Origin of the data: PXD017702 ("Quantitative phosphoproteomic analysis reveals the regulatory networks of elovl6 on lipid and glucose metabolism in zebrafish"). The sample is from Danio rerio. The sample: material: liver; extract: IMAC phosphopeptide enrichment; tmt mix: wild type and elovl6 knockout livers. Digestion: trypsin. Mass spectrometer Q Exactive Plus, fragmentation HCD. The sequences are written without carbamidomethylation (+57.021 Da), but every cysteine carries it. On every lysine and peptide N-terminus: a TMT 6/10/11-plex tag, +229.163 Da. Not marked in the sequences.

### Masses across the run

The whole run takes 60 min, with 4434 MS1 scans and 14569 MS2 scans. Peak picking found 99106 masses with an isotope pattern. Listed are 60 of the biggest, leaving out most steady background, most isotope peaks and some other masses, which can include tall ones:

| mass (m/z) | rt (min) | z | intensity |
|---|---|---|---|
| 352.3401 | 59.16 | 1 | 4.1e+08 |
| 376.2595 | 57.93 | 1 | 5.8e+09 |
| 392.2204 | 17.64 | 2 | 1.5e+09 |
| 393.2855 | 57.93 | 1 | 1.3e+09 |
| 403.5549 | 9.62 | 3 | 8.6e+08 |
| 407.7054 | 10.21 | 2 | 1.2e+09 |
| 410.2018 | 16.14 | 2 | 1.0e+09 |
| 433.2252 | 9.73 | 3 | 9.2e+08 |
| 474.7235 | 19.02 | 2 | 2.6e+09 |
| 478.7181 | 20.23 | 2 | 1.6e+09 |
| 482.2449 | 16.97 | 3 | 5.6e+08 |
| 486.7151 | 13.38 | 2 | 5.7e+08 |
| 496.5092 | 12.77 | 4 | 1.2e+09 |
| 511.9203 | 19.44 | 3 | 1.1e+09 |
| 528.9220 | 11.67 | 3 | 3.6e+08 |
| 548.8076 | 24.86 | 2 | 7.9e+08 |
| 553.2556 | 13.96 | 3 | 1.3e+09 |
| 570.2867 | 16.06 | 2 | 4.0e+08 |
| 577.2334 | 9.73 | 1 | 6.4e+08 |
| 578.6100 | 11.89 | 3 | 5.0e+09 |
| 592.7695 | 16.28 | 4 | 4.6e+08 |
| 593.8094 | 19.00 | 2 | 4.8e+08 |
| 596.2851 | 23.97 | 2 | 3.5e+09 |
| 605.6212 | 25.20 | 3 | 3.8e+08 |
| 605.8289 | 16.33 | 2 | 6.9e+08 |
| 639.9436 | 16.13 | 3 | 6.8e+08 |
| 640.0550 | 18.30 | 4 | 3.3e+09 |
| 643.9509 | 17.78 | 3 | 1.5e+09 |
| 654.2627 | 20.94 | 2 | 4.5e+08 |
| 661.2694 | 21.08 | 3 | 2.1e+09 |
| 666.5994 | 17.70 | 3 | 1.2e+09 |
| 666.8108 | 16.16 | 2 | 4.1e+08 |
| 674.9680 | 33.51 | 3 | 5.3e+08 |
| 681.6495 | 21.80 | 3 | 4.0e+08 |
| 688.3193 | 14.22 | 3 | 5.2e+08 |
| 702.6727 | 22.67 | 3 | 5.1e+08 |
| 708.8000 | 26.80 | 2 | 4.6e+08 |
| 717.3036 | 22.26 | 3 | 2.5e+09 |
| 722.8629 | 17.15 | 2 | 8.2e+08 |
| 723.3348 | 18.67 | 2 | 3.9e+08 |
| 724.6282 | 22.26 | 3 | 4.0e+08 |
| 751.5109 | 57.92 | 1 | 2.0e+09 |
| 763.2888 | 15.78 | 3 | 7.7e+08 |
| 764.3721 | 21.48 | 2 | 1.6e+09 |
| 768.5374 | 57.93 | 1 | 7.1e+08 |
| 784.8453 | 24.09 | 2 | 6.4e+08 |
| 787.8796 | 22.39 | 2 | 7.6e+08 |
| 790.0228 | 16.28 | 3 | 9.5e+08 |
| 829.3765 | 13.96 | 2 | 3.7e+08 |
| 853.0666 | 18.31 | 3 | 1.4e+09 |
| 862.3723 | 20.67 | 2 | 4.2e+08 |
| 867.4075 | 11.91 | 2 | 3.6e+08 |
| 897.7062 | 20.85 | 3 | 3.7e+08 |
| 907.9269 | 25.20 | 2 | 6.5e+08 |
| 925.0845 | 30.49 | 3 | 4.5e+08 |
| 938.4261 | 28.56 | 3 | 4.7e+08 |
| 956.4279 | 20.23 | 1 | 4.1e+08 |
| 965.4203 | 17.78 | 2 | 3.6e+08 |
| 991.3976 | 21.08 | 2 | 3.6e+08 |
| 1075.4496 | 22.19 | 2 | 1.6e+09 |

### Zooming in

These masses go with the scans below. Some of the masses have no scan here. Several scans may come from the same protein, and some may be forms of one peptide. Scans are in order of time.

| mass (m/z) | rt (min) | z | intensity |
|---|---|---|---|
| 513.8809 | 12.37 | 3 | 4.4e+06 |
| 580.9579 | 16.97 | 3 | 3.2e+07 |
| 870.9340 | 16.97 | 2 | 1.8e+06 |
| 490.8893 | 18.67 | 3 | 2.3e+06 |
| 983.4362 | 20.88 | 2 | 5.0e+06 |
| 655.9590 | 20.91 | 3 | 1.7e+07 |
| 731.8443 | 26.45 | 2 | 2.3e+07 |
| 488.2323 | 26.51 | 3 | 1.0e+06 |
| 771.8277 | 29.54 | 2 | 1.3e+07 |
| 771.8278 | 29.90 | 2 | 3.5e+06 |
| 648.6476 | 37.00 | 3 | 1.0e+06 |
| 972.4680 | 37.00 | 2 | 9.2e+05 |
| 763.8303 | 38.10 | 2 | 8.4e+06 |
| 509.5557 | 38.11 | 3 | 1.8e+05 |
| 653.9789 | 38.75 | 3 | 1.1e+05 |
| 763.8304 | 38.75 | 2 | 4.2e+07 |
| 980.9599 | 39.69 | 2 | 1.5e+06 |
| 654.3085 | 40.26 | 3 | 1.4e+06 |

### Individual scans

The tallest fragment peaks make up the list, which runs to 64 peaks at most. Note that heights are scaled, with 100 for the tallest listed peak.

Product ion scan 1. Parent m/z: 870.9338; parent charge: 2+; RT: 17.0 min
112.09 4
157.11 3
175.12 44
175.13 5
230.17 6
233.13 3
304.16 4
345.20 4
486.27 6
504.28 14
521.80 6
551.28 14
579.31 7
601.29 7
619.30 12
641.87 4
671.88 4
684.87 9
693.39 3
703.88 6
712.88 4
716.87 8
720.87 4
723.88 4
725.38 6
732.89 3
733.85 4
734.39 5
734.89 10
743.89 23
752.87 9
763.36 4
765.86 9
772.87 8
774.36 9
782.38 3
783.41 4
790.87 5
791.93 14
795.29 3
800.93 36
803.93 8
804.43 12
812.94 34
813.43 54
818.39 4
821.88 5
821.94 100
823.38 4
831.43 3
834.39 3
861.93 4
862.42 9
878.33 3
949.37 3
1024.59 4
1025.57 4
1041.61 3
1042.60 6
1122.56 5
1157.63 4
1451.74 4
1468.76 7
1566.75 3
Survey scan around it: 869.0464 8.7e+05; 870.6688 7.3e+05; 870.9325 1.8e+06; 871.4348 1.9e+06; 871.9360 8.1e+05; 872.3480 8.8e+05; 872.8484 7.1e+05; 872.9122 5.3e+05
Ions assigned:
R-NH3 immonium	112.09
y1	175.12
y4-H3PO4	486.27
b7(2+)	521.80
b8(2+)	579.31
y5-H3PO4	601.29
b11-H3PO4(2+)	734.89
precursor-H3PO4(2+)	821.94
precursor-H2O(2+)	861.93
precursor-NH3(2+)	862.42
b7-H2O	1024.59
b7-NH3	1025.57
b7	1042.60
b8	1157.63
b10	1451.74
b11-H3PO4	1468.76
b11	1566.75
Suggested sequence: GRRNTLDDT(ph)LDR
Confidence in the match: 90%

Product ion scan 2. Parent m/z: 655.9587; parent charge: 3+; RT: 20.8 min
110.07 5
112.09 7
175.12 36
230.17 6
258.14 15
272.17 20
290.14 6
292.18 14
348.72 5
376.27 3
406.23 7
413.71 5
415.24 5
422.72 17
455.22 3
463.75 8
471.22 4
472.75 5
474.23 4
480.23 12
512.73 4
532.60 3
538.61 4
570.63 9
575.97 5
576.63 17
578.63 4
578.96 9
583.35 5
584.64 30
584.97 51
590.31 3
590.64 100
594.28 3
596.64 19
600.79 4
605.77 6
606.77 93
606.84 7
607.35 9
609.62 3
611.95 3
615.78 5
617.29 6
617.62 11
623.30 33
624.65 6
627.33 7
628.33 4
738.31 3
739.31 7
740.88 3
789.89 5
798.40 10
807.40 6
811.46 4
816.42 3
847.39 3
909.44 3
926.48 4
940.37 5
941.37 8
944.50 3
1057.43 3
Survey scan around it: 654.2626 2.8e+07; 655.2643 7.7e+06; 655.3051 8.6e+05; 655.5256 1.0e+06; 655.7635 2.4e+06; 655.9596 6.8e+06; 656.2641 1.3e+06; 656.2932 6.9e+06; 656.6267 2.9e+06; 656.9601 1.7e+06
Ions assigned:
R-NH3 immonium	112.09
y1	175.12
cleaved tag	230.17
y4-H3PO4(2+)	258.14
y2	290.14
b3-H3PO4(2+)	292.18
b4-H3PO4(2+)	348.72
b5-H3PO4(2+)	406.23
y7-H3PO4(2+)	422.72
b5(2+)	455.22
b6-H3PO4(2+)	463.75
y8-H3PO4(2+)	480.23
b6(2+)	512.73
b3-H3PO4	583.35
y10-H3PO4(2+)	594.28
precursor-H3PO4(3+)	623.30
b9-H3PO4(2+)	628.33
b5-H3PO4	811.46
b12-H3PO4(2+)	847.39
b5	909.44
b6-H3PO4	926.48
y8	1057.43
Suggested sequence: RNT(ph)LDDTLDRS(ph)DR
Confidence in the match: 99%

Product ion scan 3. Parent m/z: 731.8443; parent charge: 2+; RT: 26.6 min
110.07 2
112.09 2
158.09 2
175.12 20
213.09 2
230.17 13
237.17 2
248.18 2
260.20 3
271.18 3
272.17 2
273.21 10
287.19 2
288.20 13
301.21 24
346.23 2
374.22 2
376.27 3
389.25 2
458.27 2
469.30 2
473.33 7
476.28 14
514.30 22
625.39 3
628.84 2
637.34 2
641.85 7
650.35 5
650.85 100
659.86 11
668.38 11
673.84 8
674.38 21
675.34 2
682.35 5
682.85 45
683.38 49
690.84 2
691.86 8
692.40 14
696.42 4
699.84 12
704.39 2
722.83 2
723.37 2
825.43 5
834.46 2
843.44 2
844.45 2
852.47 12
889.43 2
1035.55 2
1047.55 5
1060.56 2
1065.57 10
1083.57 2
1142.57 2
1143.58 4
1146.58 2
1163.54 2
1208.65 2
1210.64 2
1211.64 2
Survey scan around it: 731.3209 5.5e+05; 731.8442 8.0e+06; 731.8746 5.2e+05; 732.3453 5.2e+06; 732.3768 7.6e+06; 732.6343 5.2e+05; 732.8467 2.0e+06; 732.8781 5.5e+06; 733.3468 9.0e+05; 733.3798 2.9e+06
Ions assigned:
R-NH3 immonium	112.09
y1-NH3	158.09
y1	175.12
cleaved tag	230.17
y2-NH3	271.18
b1	287.19
y2	288.20
a2	346.23
b2	374.22
y3	389.25
y4-H2O	458.27
y4	476.28
precursor-H3PO4(2+)	682.85
precursor-CH4SO(2+)	699.84
y6	704.39
precursor-H2O(2+)	722.83
y8-H3PO4	844.45
b7-H3PO4	889.43
Suggested sequence: GSM(ox)AS(ph)LDSTLR
Confidence in the match: 98%

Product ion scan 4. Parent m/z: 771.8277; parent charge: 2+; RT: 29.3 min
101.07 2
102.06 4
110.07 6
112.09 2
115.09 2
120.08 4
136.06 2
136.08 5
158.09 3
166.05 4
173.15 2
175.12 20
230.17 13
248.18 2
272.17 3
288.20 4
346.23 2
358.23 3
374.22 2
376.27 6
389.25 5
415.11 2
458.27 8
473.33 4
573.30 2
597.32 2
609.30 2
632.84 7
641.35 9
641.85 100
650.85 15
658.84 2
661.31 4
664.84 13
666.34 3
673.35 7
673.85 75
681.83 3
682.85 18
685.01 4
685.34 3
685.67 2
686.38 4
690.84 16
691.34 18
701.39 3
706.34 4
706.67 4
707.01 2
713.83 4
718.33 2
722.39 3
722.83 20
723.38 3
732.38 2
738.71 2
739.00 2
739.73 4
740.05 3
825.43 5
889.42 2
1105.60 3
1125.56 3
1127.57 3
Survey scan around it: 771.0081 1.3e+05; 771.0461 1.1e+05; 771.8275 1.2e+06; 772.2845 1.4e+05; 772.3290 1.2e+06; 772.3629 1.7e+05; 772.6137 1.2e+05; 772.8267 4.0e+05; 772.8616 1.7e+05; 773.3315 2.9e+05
Relative to scan 3, this peptide measures about 79.97 Da heavier. The peaks in common include scan 3's b2, y1, y2 and y3.
Ions assigned:
R-NH3 immonium	112.09
y1-NH3	158.09
y1	175.12
cleaved tag	230.17
y2	288.20
a2	346.23
b2	374.22
y3	389.25
y4-H3PO4	458.27
y5-H3PO4	573.30
b5-H3PO4	661.31
y6-H3PO4	686.38
precursor-H3PO4(2+)	722.83
b7-H3PO4	889.42
Suggested sequence: GSM(ox)AS(ph)LDS(ph)TLR
Confidence in the match: 95%

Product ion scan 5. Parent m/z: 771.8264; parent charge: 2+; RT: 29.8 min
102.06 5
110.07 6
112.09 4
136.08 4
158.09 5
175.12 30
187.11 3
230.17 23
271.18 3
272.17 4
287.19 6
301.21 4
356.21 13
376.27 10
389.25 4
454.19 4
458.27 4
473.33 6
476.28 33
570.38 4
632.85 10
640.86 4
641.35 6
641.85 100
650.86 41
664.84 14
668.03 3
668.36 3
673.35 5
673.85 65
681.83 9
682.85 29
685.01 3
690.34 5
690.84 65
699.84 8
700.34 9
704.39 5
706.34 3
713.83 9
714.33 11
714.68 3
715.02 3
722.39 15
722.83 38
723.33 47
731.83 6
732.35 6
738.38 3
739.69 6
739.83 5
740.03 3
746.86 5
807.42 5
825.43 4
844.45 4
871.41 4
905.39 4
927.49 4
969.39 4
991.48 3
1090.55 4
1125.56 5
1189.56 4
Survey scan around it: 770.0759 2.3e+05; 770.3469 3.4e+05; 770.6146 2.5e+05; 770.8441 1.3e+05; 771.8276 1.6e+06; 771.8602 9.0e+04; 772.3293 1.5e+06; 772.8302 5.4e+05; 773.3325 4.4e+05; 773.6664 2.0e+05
Against scan 3, this peptide measures about 79.96 Da heavier. Recurring here: scan 3's b1, y1, y3, y4 and y6. Shifted by that mass: that scan's b2 to 454.19.
Ions assigned:
R-NH3 immonium	112.09
y1-NH3	158.09
y1	175.12
cleaved tag	230.17
y2-NH3	271.18
b1	287.19
b2-H3PO4	356.21
y3	389.25
b2	454.19
y4-H2O	458.27
y4	476.28
y6	704.39
precursor-H3PO4(2+)	722.83
precursor-H3PO4(2+) iso1	723.33
precursor-CH4SO(2+)	739.83
y8-H3PO4	844.45
b7-H3PO4	969.39
y9-H3PO4	991.48
Suggested sequence: GS(ph)M(ox)AS(ph)LDSTLR
Confidence in the match: 99%

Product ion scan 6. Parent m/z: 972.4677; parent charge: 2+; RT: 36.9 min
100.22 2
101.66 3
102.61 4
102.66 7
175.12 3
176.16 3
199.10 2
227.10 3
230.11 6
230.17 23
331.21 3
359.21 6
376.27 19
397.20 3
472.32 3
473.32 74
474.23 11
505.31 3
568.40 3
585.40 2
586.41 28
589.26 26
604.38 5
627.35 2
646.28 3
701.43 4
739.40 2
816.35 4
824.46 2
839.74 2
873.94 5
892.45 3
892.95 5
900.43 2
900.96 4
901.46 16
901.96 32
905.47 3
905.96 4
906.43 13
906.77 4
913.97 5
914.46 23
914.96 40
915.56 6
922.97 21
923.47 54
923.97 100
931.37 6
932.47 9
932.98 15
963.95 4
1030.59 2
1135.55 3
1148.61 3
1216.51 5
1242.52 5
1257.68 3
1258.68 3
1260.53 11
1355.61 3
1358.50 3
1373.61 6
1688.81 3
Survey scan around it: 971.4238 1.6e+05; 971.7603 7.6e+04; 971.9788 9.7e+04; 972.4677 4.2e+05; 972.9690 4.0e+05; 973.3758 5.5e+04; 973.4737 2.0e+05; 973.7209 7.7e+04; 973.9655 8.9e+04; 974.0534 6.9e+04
Ions assigned:
cleaved tag	230.17
a1	331.21
b1	359.21
y1	376.27
y2	473.32
b2	474.23
y3-H2O	568.40
y3	586.41
b3	589.26
b4	646.28
y4	701.43
b6-H3PO4	816.35
y6	915.56
precursor-H3PO4(2+)	923.47
precursor-H3PO4(2+) iso1	923.97
b7-H3PO4	931.37
y7	1030.59
y10-H3PO4	1257.68
y10-H3PO4 iso1	1258.68
b10-H3PO4	1260.53
b10	1358.50
b11-H3PO4	1373.61
Suggested sequence: EDDGTS(ph)DTIDIPK
Confidence in the match: 60%
Other candidates: EDDGT(ph)SDTIDIPK (prob. 40%)
Localization is not certain.

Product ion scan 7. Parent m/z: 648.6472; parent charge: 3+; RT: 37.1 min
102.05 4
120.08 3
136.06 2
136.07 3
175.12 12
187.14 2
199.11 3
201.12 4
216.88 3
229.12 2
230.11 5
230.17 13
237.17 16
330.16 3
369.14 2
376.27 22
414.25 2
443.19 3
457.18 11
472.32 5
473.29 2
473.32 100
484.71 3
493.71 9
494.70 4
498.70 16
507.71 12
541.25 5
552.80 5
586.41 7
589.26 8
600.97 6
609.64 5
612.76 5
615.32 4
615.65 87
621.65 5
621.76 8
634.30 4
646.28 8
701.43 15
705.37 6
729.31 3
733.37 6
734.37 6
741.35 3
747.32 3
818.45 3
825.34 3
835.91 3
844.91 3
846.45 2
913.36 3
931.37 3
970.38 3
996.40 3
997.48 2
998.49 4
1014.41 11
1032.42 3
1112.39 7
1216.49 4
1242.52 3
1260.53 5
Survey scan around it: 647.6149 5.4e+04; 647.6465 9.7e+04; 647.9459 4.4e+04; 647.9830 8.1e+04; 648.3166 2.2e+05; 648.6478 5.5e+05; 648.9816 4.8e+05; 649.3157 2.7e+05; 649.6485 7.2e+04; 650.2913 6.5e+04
Ions assigned:
E immonium	102.05
cleaved tag	230.17
y2(2+)	237.17
int(DTI)	330.16
y1	376.27
y2	473.32
y3	586.41
b3	589.26
b4	646.28
y4	701.43
b5-H2O	729.31
b5	747.32
b7-H3PO4	931.37
b8-H3PO4	1032.42
b8-H2O	1112.39
b10-H3PO4	1260.53
Suggested sequence: EDDGTS(ph)DTIDIPK
Confidence in the match: 90%
Other candidates: EDDGTSDT(ph)IDIPK (prob. 5%)
Localization is not certain.

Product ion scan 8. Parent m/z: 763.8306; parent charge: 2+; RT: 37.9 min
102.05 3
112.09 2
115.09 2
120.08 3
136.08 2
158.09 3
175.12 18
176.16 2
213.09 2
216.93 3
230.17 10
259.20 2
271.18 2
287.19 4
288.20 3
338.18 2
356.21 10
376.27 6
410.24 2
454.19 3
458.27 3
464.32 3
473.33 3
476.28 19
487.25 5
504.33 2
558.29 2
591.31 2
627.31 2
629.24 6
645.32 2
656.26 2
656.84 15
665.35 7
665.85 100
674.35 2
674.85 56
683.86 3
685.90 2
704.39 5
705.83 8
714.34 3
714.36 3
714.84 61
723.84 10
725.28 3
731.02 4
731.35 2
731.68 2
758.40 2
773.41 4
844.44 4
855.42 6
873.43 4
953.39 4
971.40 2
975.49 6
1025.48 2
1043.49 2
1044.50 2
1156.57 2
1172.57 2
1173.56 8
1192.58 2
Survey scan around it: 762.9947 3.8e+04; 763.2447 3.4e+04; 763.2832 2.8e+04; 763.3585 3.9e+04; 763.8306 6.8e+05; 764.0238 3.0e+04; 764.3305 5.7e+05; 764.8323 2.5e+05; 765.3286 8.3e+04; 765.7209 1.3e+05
Compared with scan 5, this peptide measures about 15.99 Da lighter. Recurring here: scan 5's b1, b2, y1, y4 and y6.
Ions assigned:
R-NH3 immonium	112.09
y1-NH3	158.09
y1	175.12
cleaved tag	230.17
a1	259.20
y2-NH3	271.18
b1	287.19
y2	288.20
b2-H3PO4	356.21
b2	454.19
y4-H2O	458.27
y4	476.28
b3-H3PO4	487.25
b4-H3PO4	558.29
y5	591.31
y6	704.39
precursor-H3PO4(2+)	714.84
b5-H3PO4	725.28
y7-H3PO4	773.41
y8-H3PO4	844.44
b7-H3PO4	953.39
y9-H3PO4	975.49
Suggested sequence: GS(ph)MAS(ph)LDSTLR
Confidence in the match: 90%
Other candidates: GS(ph)MASLDS(ph)TLR (prob. 5%)
Localization is not certain.

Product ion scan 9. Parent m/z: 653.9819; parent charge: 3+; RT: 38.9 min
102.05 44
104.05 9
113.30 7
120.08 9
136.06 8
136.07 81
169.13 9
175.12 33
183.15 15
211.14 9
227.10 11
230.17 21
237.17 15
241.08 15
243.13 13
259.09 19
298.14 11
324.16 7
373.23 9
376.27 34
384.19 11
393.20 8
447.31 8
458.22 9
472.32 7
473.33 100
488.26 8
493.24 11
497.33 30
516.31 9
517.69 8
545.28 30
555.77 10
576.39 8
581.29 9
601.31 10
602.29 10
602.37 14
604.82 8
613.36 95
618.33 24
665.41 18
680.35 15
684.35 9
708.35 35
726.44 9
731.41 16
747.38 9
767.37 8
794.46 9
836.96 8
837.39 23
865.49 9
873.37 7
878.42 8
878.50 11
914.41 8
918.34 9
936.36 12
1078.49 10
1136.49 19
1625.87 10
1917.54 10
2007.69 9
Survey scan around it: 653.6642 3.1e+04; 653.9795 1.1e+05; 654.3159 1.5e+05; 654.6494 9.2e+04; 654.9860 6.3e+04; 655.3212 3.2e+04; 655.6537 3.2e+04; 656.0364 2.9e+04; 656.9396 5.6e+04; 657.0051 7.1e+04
Ions assigned:
E immonium	102.05
Y immonium	136.07
y1	175.12
cleaved tag	230.17
b3	488.26
y4	516.31
b4	545.28
y5	613.36
a5	680.35
b5	708.35
y6	726.44
b6	837.39
b9-H3PO4	1136.49
Suggested sequence: SNGGYEES(ph)TLPLIDR
Confidence in the match: 75%
Other candidates: SNGGYEEST(ph)LPLIDR (prob. 15%)
Localization is not certain.

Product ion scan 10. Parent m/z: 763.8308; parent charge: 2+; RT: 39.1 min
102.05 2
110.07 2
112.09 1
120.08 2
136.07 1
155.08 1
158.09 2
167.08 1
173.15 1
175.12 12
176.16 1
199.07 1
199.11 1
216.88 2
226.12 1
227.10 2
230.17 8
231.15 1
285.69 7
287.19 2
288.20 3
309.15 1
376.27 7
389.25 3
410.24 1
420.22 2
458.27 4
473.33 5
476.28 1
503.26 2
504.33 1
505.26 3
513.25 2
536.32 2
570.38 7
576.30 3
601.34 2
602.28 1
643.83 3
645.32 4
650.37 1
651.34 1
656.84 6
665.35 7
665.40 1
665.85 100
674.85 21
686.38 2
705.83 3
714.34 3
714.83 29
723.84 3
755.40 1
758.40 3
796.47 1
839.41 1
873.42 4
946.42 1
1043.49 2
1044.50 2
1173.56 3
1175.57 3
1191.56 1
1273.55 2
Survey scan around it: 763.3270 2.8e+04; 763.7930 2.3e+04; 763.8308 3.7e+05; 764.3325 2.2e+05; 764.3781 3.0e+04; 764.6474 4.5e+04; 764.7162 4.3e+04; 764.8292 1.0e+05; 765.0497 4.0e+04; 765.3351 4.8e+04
The same precursor as scan 8. A modification may sit on another residue here, which would move the fragments between the two sites. The peaks in common include that scan's b1, y1 and y2.
Ions assigned:
R-NH3 immonium	112.09
y1-NH3	158.09
y1	175.12
cleaved tag	230.17
b1	287.19
y2	288.20
y3	389.25
y4-H3PO4	458.27
b3	505.26
b4	576.30
b5-H3PO4	645.32
y6-H3PO4	686.38
precursor-H3PO4(2+)	714.83
b6-H3PO4	758.40
b7-H3PO4	873.42
Suggested sequence: GSMAS(ph)LDS(ph)TLR
Confidence in the match: 98%

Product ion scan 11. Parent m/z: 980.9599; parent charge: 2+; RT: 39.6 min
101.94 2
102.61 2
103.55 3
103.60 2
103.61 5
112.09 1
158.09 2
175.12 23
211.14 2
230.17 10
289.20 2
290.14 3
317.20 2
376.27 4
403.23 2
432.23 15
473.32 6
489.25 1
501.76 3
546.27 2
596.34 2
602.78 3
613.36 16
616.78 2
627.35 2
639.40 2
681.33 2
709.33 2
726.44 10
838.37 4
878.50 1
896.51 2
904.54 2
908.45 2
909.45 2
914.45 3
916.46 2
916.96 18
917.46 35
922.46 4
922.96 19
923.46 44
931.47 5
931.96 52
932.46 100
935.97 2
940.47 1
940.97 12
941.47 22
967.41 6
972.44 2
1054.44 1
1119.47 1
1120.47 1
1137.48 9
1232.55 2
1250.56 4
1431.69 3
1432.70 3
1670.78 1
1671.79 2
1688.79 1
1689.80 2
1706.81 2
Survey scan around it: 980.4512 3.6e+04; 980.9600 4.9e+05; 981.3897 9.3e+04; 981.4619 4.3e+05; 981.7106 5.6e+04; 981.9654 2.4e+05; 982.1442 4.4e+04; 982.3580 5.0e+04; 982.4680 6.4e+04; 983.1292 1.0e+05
Ions assigned:
R-NH3 immonium	112.09
y1-NH3	158.09
y1	175.12
cleaved tag	230.17
a1	289.20
y2	290.14
b1	317.20
y3	403.23
b2	432.23
b3	489.25
b4	546.27
y5-NH3	596.34
y5	613.36
y6	726.44
y8-H2O	896.51
precursor-H3PO4(2+)	931.96
precursor-H3PO4(2+) iso1	932.46
precursor-NH3(2+)	972.44
Suggested sequence: SN(deam)GGY(ph)EESTLPLIDR
Confidence in the match: 75%

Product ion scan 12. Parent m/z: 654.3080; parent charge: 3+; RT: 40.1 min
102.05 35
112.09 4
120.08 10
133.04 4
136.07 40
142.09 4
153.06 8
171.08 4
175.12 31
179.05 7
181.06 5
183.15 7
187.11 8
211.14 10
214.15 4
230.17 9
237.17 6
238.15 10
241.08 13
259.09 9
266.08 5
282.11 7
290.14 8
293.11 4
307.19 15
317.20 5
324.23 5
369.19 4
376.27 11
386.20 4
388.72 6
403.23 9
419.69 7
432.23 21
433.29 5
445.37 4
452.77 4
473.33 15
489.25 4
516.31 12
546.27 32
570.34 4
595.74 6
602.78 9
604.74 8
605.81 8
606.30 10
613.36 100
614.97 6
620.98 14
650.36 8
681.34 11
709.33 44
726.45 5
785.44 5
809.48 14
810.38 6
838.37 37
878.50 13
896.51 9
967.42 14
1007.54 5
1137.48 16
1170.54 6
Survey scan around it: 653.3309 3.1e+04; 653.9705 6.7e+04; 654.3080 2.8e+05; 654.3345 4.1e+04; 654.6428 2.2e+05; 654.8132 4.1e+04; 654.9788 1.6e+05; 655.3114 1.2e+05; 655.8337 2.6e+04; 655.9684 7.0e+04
Ions assigned:
E immonium	102.05
R-NH3 immonium	112.09
Y immonium	136.07
y1	175.12
int(LP-CO)	183.15
int(LP)	211.14
cleaved tag	230.17
int(EE-H2O)	241.08
int(EE)	259.09
y2	290.14
y5(2+)	307.19
b1	317.20
int(LPL)	324.23
y3-NH3	386.20
y3	403.23
b2	432.23
b3	489.25
y4	516.31
b4	546.27
y5	613.36
y6	726.45
y7-H2O	809.48
y8-H2O	896.51
Suggested sequence: SN(deam)GGY(ph)EESTLPLIDR
Confidence in the match: 80%

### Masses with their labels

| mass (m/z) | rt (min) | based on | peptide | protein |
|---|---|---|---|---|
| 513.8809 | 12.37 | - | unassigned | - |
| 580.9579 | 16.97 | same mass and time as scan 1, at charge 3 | GRRNTLDDT(ph)LDR | ctnnd1 |
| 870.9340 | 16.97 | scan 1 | GRRNTLDDT(ph)LDR | ctnnd1 |
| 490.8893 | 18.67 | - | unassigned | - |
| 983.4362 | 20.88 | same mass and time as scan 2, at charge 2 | RNT(ph)LDDTLDRS(ph)DR | ctnnd1 |
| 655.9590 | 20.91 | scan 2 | RNT(ph)LDDTLDRS(ph)DR | ctnnd1 |
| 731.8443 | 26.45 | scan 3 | GSM(ox)AS(ph)LDSTLR | ctnnd1 |
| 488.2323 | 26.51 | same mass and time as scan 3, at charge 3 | GSM(ox)AS(ph)LDSTLR | ctnnd1 |
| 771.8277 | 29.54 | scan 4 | GSM(ox)AS(ph)LDS(ph)TLR | ctnnd1 |
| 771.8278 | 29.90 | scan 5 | GS(ph)M(ox)AS(ph)LDSTLR | ctnnd1 |
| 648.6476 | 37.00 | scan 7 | EDDGTS(ph)DTIDIPK (site uncertain) | ctnnd1 |
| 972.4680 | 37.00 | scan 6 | EDDGTS(ph)DTIDIPK (site uncertain) | ctnnd1 |
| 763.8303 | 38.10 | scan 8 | GS(ph)MAS(ph)LDSTLR (site uncertain) | ctnnd1 |
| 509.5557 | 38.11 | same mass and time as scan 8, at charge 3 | GS(ph)MAS(ph)LDSTLR (site uncertain) | ctnnd1 |
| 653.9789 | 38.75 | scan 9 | SNGGYEES(ph)TLPLIDR (site uncertain) | ctnnd1 |
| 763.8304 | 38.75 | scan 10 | GSMAS(ph)LDS(ph)TLR | ctnnd1 |
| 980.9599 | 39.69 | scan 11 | SN(deam)GGY(ph)EESTLPLIDR (uncertain) | ctnnd1, if the peptide is right |
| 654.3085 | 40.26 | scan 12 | SN(deam)GGY(ph)EESTLPLIDR (uncertain) | ctnnd1, if the peptide is right |

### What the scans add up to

- Scans 1, 2, 3, 4, 5, 6, 7, 8, 9 and 10: 5 peptides of Catenin delta-1 isoform X3 (ctnnd1, A0AC58JST6). These scans cover residues 333-343, 626-638, 852-866 and 894-908 of its 931 residues. Scans 11 and 12 may belong here too.